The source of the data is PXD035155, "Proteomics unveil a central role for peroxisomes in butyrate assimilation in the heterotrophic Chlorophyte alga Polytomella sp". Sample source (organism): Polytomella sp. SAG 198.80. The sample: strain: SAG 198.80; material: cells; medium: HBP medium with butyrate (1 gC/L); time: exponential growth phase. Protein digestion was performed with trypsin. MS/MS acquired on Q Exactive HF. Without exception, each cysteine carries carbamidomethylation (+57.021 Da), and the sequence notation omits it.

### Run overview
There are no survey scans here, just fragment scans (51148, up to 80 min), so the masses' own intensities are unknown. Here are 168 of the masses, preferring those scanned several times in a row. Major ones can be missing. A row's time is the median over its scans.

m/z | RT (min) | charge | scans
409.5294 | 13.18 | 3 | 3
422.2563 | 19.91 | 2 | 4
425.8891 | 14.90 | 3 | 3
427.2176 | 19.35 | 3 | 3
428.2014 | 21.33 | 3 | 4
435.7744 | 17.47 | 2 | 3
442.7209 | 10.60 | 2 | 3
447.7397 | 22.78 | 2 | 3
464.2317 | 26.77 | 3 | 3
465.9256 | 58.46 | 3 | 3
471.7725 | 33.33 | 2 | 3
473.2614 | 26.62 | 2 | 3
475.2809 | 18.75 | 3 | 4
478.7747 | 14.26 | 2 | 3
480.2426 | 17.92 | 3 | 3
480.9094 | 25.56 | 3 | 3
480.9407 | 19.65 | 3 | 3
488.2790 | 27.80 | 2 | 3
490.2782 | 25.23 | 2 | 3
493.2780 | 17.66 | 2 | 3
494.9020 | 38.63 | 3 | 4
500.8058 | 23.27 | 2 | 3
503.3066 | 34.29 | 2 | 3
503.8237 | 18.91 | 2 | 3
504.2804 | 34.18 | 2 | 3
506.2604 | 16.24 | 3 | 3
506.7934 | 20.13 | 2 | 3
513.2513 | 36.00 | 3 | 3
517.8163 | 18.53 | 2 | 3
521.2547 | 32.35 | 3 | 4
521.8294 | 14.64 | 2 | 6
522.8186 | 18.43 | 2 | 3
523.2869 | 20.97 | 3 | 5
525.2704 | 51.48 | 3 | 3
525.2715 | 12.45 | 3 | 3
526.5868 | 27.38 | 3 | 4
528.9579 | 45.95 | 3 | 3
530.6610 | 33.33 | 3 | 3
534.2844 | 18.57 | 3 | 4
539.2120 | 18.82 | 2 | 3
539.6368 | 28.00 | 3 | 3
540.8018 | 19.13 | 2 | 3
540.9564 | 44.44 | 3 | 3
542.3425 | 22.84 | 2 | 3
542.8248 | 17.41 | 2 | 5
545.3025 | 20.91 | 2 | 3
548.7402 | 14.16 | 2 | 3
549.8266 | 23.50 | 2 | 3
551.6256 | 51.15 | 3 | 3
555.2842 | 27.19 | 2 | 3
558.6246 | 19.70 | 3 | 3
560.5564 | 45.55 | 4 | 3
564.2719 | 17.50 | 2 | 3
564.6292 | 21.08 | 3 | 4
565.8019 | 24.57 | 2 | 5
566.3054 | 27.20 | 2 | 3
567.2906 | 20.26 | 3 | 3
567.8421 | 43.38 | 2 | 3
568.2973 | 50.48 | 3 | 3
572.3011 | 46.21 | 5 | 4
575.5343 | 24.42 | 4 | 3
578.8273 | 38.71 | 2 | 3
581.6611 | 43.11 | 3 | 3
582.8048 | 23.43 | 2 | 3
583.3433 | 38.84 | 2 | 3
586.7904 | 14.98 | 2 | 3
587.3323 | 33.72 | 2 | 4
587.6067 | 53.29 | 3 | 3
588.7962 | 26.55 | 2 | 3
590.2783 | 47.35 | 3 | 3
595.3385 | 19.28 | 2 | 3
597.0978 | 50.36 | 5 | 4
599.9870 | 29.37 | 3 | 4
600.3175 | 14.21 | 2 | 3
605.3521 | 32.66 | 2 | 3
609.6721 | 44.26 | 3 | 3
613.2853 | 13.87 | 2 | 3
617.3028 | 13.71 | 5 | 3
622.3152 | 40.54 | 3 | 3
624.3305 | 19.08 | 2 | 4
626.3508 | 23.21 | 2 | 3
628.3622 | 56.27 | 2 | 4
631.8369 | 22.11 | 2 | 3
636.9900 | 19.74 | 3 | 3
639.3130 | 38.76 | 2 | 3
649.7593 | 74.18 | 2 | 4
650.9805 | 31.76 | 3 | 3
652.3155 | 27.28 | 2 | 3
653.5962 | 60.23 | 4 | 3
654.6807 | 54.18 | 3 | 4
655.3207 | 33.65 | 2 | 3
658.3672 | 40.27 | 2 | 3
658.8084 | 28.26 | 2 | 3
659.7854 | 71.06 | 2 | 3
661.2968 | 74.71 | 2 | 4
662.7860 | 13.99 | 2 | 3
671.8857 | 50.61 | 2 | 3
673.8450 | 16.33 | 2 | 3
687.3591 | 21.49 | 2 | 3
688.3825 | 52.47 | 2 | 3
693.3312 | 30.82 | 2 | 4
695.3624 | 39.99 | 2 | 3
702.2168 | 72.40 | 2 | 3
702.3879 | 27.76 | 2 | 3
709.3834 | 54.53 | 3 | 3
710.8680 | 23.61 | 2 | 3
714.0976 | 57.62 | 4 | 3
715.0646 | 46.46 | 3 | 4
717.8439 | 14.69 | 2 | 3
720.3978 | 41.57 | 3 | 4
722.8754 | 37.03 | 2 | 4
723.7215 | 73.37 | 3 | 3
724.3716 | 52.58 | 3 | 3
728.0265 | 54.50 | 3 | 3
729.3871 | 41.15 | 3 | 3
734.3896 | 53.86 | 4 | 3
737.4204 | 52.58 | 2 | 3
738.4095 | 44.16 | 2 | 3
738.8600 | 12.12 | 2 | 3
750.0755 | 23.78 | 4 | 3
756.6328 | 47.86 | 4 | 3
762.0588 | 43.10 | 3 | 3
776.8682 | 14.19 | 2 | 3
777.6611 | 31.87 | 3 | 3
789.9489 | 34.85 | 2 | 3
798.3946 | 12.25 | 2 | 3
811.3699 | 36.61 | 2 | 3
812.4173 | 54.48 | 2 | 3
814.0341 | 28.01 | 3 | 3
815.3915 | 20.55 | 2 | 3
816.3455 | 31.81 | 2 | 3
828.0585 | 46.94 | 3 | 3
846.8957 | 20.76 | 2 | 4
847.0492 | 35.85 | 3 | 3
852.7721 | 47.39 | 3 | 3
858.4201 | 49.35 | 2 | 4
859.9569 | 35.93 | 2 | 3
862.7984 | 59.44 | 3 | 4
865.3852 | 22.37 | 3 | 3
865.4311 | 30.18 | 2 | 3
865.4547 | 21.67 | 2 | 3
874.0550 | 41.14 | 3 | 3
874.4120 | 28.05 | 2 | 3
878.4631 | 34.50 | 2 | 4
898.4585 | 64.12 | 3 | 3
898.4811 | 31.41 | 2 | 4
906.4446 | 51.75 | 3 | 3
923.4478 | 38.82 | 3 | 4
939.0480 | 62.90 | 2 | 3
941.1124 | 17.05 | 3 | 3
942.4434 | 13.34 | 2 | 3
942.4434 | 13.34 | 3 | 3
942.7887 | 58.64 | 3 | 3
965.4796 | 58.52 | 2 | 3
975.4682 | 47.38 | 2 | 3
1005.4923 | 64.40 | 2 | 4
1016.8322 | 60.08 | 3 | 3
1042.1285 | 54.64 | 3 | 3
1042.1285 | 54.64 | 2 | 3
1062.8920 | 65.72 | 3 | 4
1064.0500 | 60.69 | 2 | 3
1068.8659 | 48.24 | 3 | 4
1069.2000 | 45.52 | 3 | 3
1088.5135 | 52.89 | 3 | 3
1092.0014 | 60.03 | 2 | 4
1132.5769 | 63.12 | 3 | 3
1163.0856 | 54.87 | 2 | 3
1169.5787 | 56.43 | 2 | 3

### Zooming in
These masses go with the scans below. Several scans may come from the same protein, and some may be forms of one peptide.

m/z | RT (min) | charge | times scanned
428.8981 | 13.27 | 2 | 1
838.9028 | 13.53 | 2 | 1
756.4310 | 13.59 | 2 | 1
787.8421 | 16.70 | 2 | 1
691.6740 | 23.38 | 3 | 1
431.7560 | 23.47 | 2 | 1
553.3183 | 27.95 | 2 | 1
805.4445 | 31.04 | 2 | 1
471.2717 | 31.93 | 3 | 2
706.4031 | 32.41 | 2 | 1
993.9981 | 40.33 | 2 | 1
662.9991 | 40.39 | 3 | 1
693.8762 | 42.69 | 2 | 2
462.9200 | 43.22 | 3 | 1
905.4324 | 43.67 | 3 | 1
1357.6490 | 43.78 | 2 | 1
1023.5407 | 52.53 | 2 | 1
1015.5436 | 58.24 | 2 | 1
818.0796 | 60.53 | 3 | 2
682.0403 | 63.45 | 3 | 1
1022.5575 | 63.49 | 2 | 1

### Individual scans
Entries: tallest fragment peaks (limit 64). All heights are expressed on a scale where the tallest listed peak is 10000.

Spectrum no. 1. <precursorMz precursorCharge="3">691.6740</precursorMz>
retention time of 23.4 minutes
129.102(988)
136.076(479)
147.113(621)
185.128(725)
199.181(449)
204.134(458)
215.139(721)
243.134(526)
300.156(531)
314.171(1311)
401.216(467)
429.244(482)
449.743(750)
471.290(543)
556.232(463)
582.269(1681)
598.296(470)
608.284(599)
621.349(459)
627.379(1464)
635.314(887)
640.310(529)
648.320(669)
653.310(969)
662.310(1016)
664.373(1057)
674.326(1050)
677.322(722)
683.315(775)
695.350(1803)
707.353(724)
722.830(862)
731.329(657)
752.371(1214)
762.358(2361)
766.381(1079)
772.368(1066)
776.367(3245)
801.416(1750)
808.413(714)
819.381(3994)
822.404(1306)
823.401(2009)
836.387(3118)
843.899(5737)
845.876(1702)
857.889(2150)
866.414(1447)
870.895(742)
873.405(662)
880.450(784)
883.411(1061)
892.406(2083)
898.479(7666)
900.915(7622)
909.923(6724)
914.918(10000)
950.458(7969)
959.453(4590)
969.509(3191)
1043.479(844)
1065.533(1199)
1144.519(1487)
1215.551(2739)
Peak labels: y1 +K (147.113), y2 +G (204.134), y5 +WSM (608.284), y7 +PN (819.381), y9 +SH (1043.479), y10 +T (1144.519), y11 +A (1215.551), y13^2 +TQ (722.830), y14^2 +V (772.368), b2 +LE (243.134), y1-H2O (129.102), a2 (215.139)
Shortlist:
- LESVTVTQATSHPNWSMGK (confidence 90%)
Looks chimeric with: LAEVAPHFAEIGK (2+), giving b2 (185.128), b3 (314.171), y8 (898.479), y9 (969.509), b10 (1065.533)

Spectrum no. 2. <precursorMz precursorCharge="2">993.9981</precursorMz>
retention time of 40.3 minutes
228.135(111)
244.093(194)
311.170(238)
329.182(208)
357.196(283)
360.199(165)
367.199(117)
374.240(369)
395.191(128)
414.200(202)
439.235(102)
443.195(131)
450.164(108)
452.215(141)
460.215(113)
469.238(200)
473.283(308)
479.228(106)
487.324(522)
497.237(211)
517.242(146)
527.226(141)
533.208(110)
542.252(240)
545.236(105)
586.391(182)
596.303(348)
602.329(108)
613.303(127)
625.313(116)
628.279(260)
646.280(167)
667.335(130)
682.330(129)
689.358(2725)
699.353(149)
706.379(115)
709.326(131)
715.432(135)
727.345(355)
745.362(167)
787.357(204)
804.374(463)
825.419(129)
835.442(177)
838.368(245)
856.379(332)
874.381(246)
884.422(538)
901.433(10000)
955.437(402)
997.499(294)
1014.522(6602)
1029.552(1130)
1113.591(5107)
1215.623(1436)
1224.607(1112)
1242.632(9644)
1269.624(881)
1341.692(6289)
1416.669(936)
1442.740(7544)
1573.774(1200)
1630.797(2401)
Peak labels: y3 +ANR (360.199), y4 +I (473.283), y5 +E (602.329), y6 +S (689.358), y7 +D (804.374), y8 +P (901.433), y9 +L (1014.522), y10 +V (1113.591), y11 +E (1242.632), y12 +V (1341.692), y13 +T (1442.740), y14 +M (1573.774), y15 +G (1630.797), b3 +ADG (244.093), b5 +LG (414.200), b6 +M (545.236), b7 +T (646.280), b8 +V (745.362), b9 +E (874.381), y7-NH3 (787.357), y8-NH3 (884.422), y9-NH3 (997.499), y11-H2O (1224.607), y11-NH3^2 (613.303), b6-H2O (527.226), b7-H2O (628.279), b8-H2O (727.345), b9-H2O (856.379), b10-H2O (955.437), a6 (517.242), int. GLG (228.135)
Shortlist:
- ADGLGMTVEVLPDSEIANR (confidence 99%)

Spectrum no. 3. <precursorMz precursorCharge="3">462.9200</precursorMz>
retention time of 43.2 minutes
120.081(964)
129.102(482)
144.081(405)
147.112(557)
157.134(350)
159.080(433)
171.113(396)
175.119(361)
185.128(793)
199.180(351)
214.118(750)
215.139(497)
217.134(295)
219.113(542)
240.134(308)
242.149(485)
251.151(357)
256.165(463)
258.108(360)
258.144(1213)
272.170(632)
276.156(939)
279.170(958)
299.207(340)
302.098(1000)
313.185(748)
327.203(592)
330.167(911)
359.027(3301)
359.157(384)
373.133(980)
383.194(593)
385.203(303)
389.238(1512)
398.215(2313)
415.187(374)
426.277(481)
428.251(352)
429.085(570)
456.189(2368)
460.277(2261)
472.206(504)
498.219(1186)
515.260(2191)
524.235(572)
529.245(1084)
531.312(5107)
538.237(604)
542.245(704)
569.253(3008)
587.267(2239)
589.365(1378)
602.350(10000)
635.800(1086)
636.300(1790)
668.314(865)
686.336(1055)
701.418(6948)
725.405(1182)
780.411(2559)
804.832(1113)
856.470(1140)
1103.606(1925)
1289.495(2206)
Peak labels: y1 +K (147.112), y2 +E (276.156), y3 +L (389.238), y4 +A (460.277), y5 +A (531.312), y6 +A (602.350), y7 +V (701.418), b2 +TL (215.139), b3 +D (330.167), b6 +ADA (587.267), b7 +V (686.336), y1-H2O (129.102), y2-H2O (258.144), b4-H2O (383.194), b5-H2O (498.219), b6-H2O (569.253), int. AL-CO (157.134), int. AV (171.113), int. AL (185.128), int. AAA (214.118), int. VAA (242.149), int. AAL (256.165), int. ADA (258.108), int. DAD (302.098), int. VAAA (313.185), int. AAAL (327.203), int. DADA (373.133)
Shortlist:
- TLDADAVVAAALEK (confidence 99%)

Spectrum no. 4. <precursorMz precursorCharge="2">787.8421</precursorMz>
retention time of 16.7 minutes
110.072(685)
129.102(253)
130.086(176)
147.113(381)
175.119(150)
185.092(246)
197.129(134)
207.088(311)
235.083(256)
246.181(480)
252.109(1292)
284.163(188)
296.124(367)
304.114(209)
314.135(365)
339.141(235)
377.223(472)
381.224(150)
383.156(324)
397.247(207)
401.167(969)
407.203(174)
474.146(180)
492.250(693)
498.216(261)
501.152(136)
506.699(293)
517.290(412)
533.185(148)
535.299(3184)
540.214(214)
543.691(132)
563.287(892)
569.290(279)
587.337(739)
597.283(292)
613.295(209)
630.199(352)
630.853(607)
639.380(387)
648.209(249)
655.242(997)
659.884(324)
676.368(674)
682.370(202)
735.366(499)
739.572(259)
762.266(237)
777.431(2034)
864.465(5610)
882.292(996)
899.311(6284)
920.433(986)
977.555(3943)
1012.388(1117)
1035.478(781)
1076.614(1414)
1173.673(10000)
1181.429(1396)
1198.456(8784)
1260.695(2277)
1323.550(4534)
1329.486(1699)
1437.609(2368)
Peak labels: y1 +K (147.113), y2 +V (246.181), y3 +M (377.223), y4 +D (492.250), y5 +A (563.287), y6 +I (676.368), y8 +ED (920.433), y9 +D (1035.478), y12 +SSN (1323.550), y13 +N (1437.609), b2 +HN (252.109), b3 +S (339.141), b5 +SN (540.214), b6 +D (655.242), b8 +ED (899.311), b9 +I (1012.388), b9^2 (506.699), b11 +AD (1198.456), b12 +M (1329.486), y1-H2O (129.102), y1-NH3 (130.086), b2-NH3 (235.083), b8-NH3 (882.292), b11-NH3 (1181.429), int. NDED (474.146), imm(H) (110.072)
Shortlist:
- HNSSNDEDIADMVK (confidence 99%)

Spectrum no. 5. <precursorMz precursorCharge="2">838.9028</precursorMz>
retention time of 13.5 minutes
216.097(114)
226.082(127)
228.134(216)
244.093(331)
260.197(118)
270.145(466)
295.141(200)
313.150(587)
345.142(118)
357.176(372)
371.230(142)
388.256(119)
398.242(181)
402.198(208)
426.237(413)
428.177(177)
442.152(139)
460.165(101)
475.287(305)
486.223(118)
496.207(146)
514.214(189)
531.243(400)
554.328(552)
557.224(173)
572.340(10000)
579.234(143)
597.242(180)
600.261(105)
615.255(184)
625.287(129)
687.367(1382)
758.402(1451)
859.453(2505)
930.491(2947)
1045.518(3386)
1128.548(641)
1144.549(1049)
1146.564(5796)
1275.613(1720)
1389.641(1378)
Peak labels: -
Shortlist: unknown

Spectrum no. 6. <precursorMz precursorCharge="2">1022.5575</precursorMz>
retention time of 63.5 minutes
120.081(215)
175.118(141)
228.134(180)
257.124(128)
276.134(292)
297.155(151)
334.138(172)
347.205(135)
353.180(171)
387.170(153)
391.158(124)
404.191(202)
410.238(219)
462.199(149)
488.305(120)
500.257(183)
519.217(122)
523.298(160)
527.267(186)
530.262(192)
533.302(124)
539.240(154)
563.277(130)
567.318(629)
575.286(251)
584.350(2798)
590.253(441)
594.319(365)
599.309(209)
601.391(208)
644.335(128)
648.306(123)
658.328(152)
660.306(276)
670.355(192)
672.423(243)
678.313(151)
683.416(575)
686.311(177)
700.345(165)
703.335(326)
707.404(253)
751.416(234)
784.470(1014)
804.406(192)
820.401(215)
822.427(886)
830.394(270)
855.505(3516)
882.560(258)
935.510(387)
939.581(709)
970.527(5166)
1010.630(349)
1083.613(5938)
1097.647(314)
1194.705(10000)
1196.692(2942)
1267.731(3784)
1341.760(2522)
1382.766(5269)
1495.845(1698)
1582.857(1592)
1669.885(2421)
Peak labels: y1 +R (175.118), y5 (584.350), y6 +V (683.416), y7 +T (784.470), y8 +A (855.505), y9 +D (970.527), y10 +I (1083.613), y11 +L (1196.692), y12 +A (1267.731), y13 +D (1382.766), y14 +L (1495.845), y15 +S (1582.857), b3 +VAG (228.134), y5-NH3 (567.318), y10-H2O^2 (533.302), b7-H2O (644.335), b9-H2O (830.394), int. AGF (276.134), int. PQA (297.155), int. PQAI (410.238), imm(F) (120.081)
Shortlist:
- VAGFSSLDALIDATVPQAIR (confidence 99%)

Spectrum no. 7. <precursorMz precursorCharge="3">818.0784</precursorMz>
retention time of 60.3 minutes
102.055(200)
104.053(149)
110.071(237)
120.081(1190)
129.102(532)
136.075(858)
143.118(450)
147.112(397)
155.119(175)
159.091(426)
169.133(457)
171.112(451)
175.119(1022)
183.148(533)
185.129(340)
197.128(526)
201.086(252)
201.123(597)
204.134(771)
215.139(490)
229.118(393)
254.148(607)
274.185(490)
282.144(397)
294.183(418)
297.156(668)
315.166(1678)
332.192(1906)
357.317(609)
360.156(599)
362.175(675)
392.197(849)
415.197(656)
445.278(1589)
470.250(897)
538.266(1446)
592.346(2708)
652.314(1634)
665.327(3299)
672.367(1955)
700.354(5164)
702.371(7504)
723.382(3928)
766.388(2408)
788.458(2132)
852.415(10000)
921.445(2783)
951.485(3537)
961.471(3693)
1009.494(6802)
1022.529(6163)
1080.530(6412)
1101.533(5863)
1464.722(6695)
Peak labels: y1 +K (147.112), y2 +G (204.134), y3 +Q (332.192), y4 +I (445.278), y5 +F (592.346), y6 +M (723.382), y7 +E (852.415), y8 +V (951.485), y9 +A (1022.529), y13 (1464.722), b2 +IG (171.112), y1-H2O (129.102), y3-NH3 (315.166), a2 (143.118), int. VEM (360.156), int. MFI (392.197), imm(E) (102.055), imm(M) (104.053), imm(F) (120.081)
Shortlist:
- IGGTMTGVLSAANEQAVEMFIQGK (confidence 90%)

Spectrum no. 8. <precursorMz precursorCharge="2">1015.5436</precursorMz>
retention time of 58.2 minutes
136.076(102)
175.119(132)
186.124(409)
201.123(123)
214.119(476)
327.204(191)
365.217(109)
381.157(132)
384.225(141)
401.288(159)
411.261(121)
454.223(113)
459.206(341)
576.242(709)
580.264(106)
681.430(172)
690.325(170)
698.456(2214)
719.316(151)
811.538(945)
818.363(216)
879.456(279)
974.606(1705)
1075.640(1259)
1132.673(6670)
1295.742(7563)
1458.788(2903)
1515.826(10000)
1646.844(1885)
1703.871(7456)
Peak labels: y1 +R (175.119), y3 +IL (401.288), y6 +PTV (698.456), y7 +L (811.538), y8 +Y (974.606), y9 +T (1075.640), y10 +G (1132.673), y11 +Y (1295.742), y12 +Y (1458.788), y13 +G (1515.826), y14 +M (1646.844), y15 +G (1703.871), b2 +NV (214.119), b3 +I (327.204), b4 +G (384.225), y6-NH3 (681.430), a2 (186.124), int. TV (201.123), int. LPTV (411.261), imm(Y) (136.076)
Shortlist:
- NVIGMGYYGTYLPTVILR (confidence 99%)

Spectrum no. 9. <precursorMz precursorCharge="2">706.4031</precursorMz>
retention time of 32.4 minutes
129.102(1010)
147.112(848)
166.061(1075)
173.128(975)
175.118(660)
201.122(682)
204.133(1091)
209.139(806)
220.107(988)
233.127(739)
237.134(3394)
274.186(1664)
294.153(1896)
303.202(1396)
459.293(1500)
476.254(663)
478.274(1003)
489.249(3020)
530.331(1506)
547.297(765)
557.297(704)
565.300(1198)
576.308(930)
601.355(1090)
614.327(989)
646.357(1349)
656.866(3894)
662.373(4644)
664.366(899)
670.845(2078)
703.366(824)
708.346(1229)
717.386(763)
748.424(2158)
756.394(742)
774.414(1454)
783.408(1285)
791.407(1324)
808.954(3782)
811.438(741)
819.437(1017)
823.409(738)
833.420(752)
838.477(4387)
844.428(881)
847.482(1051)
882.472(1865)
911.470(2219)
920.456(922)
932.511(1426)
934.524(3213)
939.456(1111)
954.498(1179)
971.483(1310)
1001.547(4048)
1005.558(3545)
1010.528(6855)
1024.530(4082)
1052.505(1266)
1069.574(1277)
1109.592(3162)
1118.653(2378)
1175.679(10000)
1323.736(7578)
Peak labels: y1 +K (147.112), y2 +G (204.133), y3 +V (303.202), y5 +GV (459.293), y6 +A (530.331), y7 +A (601.355), y8 +F (748.424), y9 +V (847.482), y10 +S (934.524), y11 +A (1005.558), y12 +L (1118.653), y13 +G (1175.679), y14^2 +H (656.866), b2 +VH (237.134), b3 +G (294.153), b5 +LA (478.274), b6 +S (565.300), b7 +V (664.366), b8 +F (811.438), b9 +A (882.472), b11 +AG (1010.528), b12 +V (1109.592), y1-H2O (129.102), b6-H2O (547.297), b7-H2O (646.357), a2 (209.139)
Shortlist:
- VHGLASVFAAGVVGK (confidence 99%)

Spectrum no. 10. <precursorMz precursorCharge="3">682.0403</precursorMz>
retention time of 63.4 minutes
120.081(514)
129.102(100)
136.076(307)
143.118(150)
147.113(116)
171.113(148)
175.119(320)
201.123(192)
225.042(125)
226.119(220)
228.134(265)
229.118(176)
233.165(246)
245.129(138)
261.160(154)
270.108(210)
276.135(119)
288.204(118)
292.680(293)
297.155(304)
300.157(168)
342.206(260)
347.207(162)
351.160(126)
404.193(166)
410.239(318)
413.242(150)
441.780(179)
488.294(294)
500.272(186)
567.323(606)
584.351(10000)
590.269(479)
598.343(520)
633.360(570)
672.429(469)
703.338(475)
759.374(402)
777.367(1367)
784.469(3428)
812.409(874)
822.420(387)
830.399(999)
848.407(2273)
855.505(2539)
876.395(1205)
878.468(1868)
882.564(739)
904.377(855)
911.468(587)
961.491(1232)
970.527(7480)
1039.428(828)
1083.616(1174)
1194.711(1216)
The same neutral mass as scan 6, at another charge and at about the same time. Recurring here: scan 6's b3, y1, y5, y7, y8, y9 and y10.
Peak labels: y1 +R (175.119), y2 +I (288.204), y5 +PQA (584.351), y5^2 (292.680), y7 +TV (784.469), y8 +A (855.505), y9 +D (970.527), y10 +I (1083.616), b2 +VA (171.113), b3 +G (228.134), b8 (777.367), b9 +A (848.407), b10 +L (961.491), y5-NH3 (567.323), b8-H2O (759.374), b9-H2O (830.399), a2 (143.118), int. SL (201.123), int. PQ (226.119), int. LD (229.118), int. AGF (276.135), int. PQA (297.155), int. LDA (300.157), int. PQAI (410.239), int. LDAL (413.242), imm(F) (120.081)
Shortlist:
- VAGFSSLDALIDATVPQAIR (confidence 99%)

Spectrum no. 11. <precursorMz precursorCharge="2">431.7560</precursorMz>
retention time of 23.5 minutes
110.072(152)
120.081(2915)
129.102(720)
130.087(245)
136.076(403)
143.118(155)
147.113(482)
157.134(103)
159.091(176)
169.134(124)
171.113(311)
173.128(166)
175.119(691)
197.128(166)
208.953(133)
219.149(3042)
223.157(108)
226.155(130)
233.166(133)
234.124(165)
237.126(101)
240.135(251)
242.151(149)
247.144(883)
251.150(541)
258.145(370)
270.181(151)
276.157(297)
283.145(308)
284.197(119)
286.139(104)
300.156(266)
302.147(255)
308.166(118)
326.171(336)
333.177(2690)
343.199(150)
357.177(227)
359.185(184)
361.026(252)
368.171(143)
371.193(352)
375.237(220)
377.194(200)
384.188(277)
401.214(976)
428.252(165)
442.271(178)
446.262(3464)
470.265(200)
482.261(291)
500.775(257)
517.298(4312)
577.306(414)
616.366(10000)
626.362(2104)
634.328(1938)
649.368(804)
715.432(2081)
Peak labels: y1 +K (147.113), y2 +E (276.157), y3 +G (333.177), y4 +L (446.262), y5 +A (517.298), y6 +V (616.366), y7 +V (715.432), b2 +FV (247.144), y1-H2O (129.102), y1-NH3 (130.087), y2-H2O (258.145), y4-H2O (428.252), a2 (219.149), int. VA-CO (143.118), int. VA (171.113), int. ALG (242.151), int. VVA (270.181), int. VAL (284.197), int. LGE (300.156), int. ALGE (371.193), imm(F) (120.081)
Shortlist:
- FVVALGEK (confidence 99%)

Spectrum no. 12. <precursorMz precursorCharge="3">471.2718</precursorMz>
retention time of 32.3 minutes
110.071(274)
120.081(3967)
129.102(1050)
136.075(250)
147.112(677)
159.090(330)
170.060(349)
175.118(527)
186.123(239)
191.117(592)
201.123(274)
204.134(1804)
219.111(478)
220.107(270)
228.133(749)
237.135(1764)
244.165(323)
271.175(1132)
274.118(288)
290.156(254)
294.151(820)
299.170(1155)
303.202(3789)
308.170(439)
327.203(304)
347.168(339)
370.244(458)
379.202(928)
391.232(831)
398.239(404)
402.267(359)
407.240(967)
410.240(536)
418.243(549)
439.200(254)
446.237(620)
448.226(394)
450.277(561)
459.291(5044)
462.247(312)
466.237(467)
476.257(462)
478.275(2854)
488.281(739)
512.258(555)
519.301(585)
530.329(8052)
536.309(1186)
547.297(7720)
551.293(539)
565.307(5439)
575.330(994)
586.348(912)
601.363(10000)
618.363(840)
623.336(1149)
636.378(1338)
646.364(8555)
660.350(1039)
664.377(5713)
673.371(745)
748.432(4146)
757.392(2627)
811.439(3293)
The same neutral mass as scan 9, in a different charge state and at about the same time. Recurring here: scan 9's b8, y1, y2, y3, y5, y6, y7 and y8.
Peak labels: y1 +K (147.112), y2 +G (204.134), y3 +V (303.202), y4 +V (402.267), y5 +G (459.291), y6 +A (530.329), y7 +A (601.363), y8 +F (748.432), b2 +VH (237.135), b3 +G (294.151), b4 +L (407.240), b5 +A (478.275), b6 +S (565.307), b7 +V (664.377), b8 +F (811.439), y1-H2O (129.102), y2-H2O (186.123), b6-H2O (547.297), b7-H2O (646.364), a5 (450.277), a7 (636.378), int. FA-CO (191.117), int. FA (219.111), int. AGV (228.133), int. AAGV (299.170), int. HGL (308.170), int. AGVV (327.203), int. FAAG (347.168), imm(H) (110.071), imm(F) (120.081)
Shortlist:
- VHGLASVFAAGVVGK (confidence 99%)

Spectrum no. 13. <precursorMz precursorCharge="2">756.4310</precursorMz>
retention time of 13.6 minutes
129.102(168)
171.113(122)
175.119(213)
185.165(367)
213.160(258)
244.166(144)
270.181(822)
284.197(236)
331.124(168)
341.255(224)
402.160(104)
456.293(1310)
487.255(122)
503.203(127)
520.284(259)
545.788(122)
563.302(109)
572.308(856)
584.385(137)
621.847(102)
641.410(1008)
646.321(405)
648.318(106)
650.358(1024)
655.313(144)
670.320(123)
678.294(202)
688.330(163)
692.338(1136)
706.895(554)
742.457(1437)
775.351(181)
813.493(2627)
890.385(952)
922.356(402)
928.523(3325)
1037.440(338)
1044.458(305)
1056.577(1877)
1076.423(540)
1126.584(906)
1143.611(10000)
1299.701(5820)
Peak labels: y1 +R (175.119), y4 +PAL (456.293), y5 +K (584.385), y6 +G (641.410), y7 +T (742.457), y8 +A (813.493), y9 +D (928.523), y11 +SQ (1143.611), y11^2 (572.308), y12^2 +V (621.847), y13 +G (1299.701), y13^2 (650.358), y14^2 +I (706.895), b2 +VI (213.160), b3 +G (270.181), b11 (1056.577), y11-NH3 (1126.584), y11-H2O^2 (563.302), a2 (185.165), int. IG (171.113), int. SQD (331.124), int. SQDA (402.160)
Shortlist:
- VIGVSQDATGKPALR (confidence 99%)

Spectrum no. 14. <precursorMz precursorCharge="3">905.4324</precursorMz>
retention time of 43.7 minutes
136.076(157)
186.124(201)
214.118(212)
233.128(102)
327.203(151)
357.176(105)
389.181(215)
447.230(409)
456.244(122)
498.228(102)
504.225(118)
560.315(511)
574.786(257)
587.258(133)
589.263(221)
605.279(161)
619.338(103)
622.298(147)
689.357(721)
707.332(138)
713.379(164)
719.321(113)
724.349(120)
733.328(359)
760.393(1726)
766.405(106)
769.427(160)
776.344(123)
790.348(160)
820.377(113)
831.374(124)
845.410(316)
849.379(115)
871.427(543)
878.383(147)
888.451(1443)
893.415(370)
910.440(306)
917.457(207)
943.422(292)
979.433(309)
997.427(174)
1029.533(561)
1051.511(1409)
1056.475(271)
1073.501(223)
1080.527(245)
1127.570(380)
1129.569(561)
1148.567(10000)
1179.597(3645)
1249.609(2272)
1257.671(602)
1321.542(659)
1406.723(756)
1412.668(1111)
Peak labels: y4 (447.230), y5 +I (560.315), y6 +E (689.357), y7 +A (760.393), y8 +Q (888.451), y9 +Y (1051.511), y10 +P (1148.567), y10^2 (574.786), y11 +T (1249.609), y12 +Y (1412.668), b2 +NV (214.118), b3 +L (327.203), b4 +E (456.244), b8 (910.440), b9 +Y (1073.501), y8-NH3 (871.427), b7-NH3 (707.332), b8-NH3 (893.415), b9-NH3 (1056.475), a2 (186.124), int. LEN (357.176), int. PYQ (389.181), int. PGWY (504.225), int. PYQAE (589.263), int. PGWYTQ (733.328), imm(Y) (136.076)
Shortlist:
- NVLENPGWYTQYTPYQAEISQGR (confidence 99%)

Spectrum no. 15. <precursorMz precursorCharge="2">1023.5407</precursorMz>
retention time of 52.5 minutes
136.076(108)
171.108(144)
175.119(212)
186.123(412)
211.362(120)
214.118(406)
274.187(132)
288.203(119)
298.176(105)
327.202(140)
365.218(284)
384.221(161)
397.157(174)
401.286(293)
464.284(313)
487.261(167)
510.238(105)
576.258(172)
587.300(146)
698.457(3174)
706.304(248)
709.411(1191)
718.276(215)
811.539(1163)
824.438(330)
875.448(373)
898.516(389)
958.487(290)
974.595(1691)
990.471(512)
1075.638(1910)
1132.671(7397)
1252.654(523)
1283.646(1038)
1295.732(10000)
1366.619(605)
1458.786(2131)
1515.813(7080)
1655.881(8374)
Against scan 8, the neutral mass is about 15.99 Da heavier. The peaks in common include that scan's y6, y7, y8, y9, y10, y11, y12 and y13.
Peak labels: y1 +R (175.119), y2 +L (288.203), y3 +I (401.286), y6 +PTV (698.457), y7 +L (811.539), y8 +Y (974.595), y9 +T (1075.638), y10 +G (1132.671), y11 +Y (1295.732), y12 +Y (1458.786), y13 +G (1515.813), b2 +NV (214.118), b3 +I (327.202), b4 +G (384.221), y15-CH4SO (1655.881), a2 (186.123), int. PTV (298.176), imm(Y) (136.076)
Shortlist:
- NVIGM[+15.9949]GYYGTYLPTVILR (confidence 99%)

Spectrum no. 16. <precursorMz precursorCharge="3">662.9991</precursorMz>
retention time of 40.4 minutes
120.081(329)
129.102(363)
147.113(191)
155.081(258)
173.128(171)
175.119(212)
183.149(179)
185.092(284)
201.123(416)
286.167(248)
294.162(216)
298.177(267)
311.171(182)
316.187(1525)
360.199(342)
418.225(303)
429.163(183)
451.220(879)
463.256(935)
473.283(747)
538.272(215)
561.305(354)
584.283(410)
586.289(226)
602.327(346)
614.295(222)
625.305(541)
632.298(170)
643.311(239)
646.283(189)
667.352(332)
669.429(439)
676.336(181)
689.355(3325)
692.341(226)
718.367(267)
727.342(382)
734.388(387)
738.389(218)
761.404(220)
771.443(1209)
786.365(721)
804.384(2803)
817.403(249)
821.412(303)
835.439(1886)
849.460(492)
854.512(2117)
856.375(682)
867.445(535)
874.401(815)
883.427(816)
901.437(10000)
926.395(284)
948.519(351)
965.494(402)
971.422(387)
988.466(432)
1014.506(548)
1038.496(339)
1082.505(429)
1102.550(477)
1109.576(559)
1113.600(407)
Same neutral mass as scan 2, at another charge and at about the same time. Recurring here: that scan's y3, y4, y5, y6, y7, y8, y9 and y10.
Peak labels: y1 +R (175.119), y3 +AN (360.199), y4 +I (473.283), y5 +E (602.327), y6 +S (689.355), y7 +D (804.384), y8 +P (901.437), y8^2 (451.220), y9 +L (1014.506), y10 +V (1113.600), b7 (646.283), b9 +VE (874.401), y7-H2O (786.365), y8-H2O (883.427), b8-H2O (727.342), b9-H2O (856.375), int. TV-CO (173.128), int. TV (201.123), int. PDSE (429.163)
Shortlist:
- ADGLGMTVEVLPDSEIANR (confidence 99%)
Looks chimeric with: KVTVLGAAGGIGQPLSMLM[+15.9949]K (3+), giving y1 (147.113), y4 (538.272), y5 (625.305), b7 (669.429), y6 (738.389), y7 (835.439), b10 (854.512)

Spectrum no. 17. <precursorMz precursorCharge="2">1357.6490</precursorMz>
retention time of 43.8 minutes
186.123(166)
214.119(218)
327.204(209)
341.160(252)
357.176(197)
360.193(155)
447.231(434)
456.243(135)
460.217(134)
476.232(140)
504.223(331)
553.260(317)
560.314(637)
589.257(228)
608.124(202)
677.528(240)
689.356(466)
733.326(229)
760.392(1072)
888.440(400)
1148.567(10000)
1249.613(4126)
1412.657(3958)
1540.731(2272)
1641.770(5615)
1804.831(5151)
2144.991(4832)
Same neutral mass as scan 14, in a different charge state and at about the same time. Recurring here: that scan's y4, y5, y6, y7, y8, y10, y11 and y12.
Peak labels: y3 +QGR (360.193), y4 +S (447.231), y5 +I (560.314), y6 +E (689.356), y7 +A (760.392), y8 +Q (888.440), y10 +PY (1148.567), y11 +T (1249.613), y12 +Y (1412.657), y13 +Q (1540.731), y14 +T (1641.770), y15 +Y (1804.831), y18 +PGW (2144.991), b2 +NV (214.119), b3 +L (327.204), b4 +E (456.243), b5-NH3 (553.260), a2 (186.123), int. PGW (341.160), int. LEN (357.176), int. PYQA (460.217), int. PGWY (504.223), int. PYQAE (589.257), int. PGWYTQ (733.326)
Shortlist:
- NVLENPGWYTQYTPYQAEISQGR (confidence 99%)

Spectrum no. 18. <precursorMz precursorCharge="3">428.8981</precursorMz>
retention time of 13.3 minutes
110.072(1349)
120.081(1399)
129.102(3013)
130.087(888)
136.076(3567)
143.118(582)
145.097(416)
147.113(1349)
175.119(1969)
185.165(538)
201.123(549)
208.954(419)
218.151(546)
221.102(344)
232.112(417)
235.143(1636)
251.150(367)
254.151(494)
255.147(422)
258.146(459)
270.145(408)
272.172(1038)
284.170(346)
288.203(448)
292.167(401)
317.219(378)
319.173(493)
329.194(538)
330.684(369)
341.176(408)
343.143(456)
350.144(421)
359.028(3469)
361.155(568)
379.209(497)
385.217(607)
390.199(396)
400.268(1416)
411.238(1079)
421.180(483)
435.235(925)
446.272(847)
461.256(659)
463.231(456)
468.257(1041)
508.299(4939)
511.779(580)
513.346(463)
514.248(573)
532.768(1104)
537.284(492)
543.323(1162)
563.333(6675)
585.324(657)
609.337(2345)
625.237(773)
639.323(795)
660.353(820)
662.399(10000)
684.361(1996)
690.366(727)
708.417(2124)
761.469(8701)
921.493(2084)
Peak labels: y1 +R (175.119), y2 +P (272.172), y3 +K (400.268), y4 +Y (563.333), y5 +V (662.399), y6 +V (761.469), y7 +C (921.493), y7^2 (461.256), y8^2 +T (511.779), y2-NH3 (255.147), a2 (235.143), int. VT (201.123), int. YK (292.167), int. VTC-H2O (343.143), int. VTC (361.155), imm(Y) (136.076)
Shortlist:
- YVTCVVYKPR (confidence 99%)

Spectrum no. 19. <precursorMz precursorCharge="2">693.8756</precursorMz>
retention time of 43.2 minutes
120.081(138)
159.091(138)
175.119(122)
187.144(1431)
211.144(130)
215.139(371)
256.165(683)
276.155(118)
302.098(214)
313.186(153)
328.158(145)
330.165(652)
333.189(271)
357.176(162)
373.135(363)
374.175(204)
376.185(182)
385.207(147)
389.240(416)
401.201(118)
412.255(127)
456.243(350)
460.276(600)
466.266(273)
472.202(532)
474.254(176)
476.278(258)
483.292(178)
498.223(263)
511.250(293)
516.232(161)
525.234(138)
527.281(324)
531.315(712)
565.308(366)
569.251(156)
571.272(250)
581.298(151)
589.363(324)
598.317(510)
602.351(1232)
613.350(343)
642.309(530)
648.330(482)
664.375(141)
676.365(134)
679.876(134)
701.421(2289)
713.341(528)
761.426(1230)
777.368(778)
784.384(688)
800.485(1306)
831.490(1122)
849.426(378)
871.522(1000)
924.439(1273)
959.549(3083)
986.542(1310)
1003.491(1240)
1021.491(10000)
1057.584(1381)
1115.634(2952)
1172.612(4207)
The same neutral mass as scan 3, in a different charge state and at about the same time. Recurring here: scan 3's b2, b3, y2, y3, y4, y5, y6 and y7.
Peak labels: y2 +EK (276.155), y3 +L (389.240), y4 +A (460.276), y5 +A (531.315), y6 +A (602.351), y7 +V (701.421), y8 +V (800.485), y9 +A (871.522), y10 +D (986.542), y11 +A (1057.584), y12 +D (1172.612), b2 +TL (215.139), b3 +D (330.165), b4 +A (401.201), b5 +D (516.232), b5-H2O (498.223), b6-H2O (569.251), a2 (187.144), int. AAL (256.165), int. DAD (302.098), int. VAAA (313.186), int. ADAV (357.176), int. DADA (373.135), int. DAVV (385.207)
Shortlist:
- TLDADAVVAAALEK (confidence 99%)

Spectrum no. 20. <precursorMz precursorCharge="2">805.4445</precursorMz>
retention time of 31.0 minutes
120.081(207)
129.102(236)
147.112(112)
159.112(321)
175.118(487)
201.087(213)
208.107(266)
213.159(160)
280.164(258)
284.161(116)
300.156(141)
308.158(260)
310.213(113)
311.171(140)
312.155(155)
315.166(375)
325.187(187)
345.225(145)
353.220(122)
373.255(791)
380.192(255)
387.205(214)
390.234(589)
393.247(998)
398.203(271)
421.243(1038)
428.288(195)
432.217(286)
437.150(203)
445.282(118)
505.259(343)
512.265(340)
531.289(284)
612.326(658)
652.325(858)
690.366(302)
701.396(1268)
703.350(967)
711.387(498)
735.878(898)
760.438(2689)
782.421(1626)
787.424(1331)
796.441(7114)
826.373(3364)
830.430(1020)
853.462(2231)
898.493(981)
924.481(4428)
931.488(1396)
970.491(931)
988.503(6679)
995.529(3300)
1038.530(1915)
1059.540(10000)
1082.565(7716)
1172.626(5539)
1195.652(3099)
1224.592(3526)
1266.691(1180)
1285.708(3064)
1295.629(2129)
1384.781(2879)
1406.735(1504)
Peak labels: y1 +R (175.118), y3 +VA (345.225), y7 (701.396), y8 +E (830.430), y9 +T (931.488), y10 +G (988.503), y11 +A (1059.540), y12 +L (1172.626), y13 +L (1285.708), y14 +V (1384.781), b3 +QPV (325.187), y10-H2O (970.491), b2-H2O (208.107), b3-NH3 (308.158), b4-NH3 (421.243), prec-H2O^2 (796.441), int. VL (213.159), int. AVE (300.156), int. PVL (310.213)
Shortlist:
- QPVLLAGTEGAVEVAR (confidence 99%)

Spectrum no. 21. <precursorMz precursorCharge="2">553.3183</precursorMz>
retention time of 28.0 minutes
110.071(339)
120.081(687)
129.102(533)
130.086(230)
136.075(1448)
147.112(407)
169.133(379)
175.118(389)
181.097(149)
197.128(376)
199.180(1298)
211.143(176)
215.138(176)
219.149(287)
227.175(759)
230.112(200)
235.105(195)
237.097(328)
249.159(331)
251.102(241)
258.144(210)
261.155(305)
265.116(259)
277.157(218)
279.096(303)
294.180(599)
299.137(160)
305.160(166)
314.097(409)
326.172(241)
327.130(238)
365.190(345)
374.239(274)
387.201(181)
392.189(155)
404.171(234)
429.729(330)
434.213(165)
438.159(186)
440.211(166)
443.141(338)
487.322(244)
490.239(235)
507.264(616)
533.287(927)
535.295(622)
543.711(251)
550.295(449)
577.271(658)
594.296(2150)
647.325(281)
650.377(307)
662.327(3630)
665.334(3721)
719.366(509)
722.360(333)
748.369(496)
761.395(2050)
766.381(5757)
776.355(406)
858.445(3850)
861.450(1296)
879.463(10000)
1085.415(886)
Peak labels: y1 +R (175.118), y5 (507.264), y6 +S (594.296), y7 +A (665.334), y8 +T (766.381), y9 +L (879.463), b2 +LI (227.175), y2-NH3 (305.160), y5-NH3 (490.239), y6-NH3 (577.271), y7-H2O (647.325), y8-H2O (748.369), y9-H2O (861.450), a2 (199.180), int. LT-H2O (197.128), int. LT (215.138), imm(F) (120.081)
Shortlist:
- LILTASGGAFR (confidence 99%)

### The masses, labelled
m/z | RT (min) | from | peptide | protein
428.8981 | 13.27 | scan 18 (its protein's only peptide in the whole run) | YVTCVVYKPR | Association with the SNF1 complex (ASC) domain-containing protein (A0A7S0VGY9) (rests on one peptide)
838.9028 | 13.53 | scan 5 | not assigned | -
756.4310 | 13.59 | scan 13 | VIGVSQDATGKPALR | Glycine cleavage system P-protein N-terminal domain-containing protein (A0A7S0VS26)
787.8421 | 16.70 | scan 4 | HNSSNDEDIADMVK | Glycine cleavage system P-protein N-terminal domain-containing protein (A0A7S0VS26)
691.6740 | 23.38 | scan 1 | LESVTVTQATSHPNWSMGK | 1-deoxy-D-xylulose-5-phosphate reductoisomerase (A0A7S0YID7)
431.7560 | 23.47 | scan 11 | FVVALGEK | AAA+ ATPase domain-containing protein (A0A7S0YRT6)
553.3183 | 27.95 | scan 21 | LILTASGGAFR | 1-deoxy-D-xylulose-5-phosphate reductoisomerase (A0A7S0YID7)
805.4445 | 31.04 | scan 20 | QPVLLAGTEGAVEVAR | 1-deoxy-D-xylulose-5-phosphate reductoisomerase (A0A7S0YID7)
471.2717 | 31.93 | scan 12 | VHGLASVFAAGVVGK | Glycine cleavage system P-protein N-terminal domain-containing protein (A0A7S0VS26)
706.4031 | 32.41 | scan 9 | VHGLASVFAAGVVGK | Glycine cleavage system P-protein N-terminal domain-containing protein (A0A7S0VS26)
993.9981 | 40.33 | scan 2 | ADGLGMTVEVLPDSEIANR | Glycine cleavage system P-protein N-terminal domain-containing protein (A0A7S0VS26)
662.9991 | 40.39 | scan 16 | ADGLGMTVEVLPDSEIANR | Glycine cleavage system P-protein N-terminal domain-containing protein (A0A7S0VS26)
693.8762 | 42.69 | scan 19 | TLDADAVVAAALEK | Glycine cleavage system P-protein N-terminal domain-containing protein (A0A7S0VS26)
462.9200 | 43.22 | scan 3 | TLDADAVVAAALEK | Glycine cleavage system P-protein N-terminal domain-containing protein (A0A7S0VS26)
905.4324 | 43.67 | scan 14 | NVLENPGWYTQYTPYQAEISQGR | Glycine cleavage system P-protein N-terminal domain-containing protein (A0A7S0VS26)
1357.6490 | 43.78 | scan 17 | NVLENPGWYTQYTPYQAEISQGR | Glycine cleavage system P-protein N-terminal domain-containing protein (A0A7S0VS26)
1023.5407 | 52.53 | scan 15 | NVIGM[+15.9949]GYYGTYLPTVILR | Glycine cleavage system P-protein N-terminal domain-containing protein (A0A7S0VS26)
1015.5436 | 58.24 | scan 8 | NVIGMGYYGTYLPTVILR | Glycine cleavage system P-protein N-terminal domain-containing protein (A0A7S0VS26)
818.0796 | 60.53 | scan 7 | IGGTMTGVLSAANEQAVEMFIQGK | 1-deoxy-D-xylulose-5-phosphate reductoisomerase (A0A7S0YID7)
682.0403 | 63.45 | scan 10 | VAGFSSLDALIDATVPQAIR | Glycine cleavage system P-protein N-terminal domain-containing protein (A0A7S0VS26)
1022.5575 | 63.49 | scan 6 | VAGFSSLDALIDATVPQAIR | Glycine cleavage system P-protein N-terminal domain-containing protein (A0A7S0VS26)

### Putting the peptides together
- Scans 1, 7, 20 and 21: 4 peptides of 1-deoxy-D-xylulose-5-phosphate reductoisomerase (PPAR00522_LOCUS13279, A0A7S0YID7, Polytomella parva). These scans cover residues 128-143, 224-234, 241-259 and 375-398 of its 503 residues.
- Scans 2, 3, 4, 6, 8, 9, 10, 12, 13, 14, 15, 16, 17 and 19: 8 peptides of Glycine cleavage system P-protein N-terminal domain-containing protein (PPAR00522_LOCUS19934, A0A7S0VS26, Polytomella parva). These scans cover residues 109-142, 177-217, 284-302, 396-410, 459-473 and 515-528 of its 732 residues.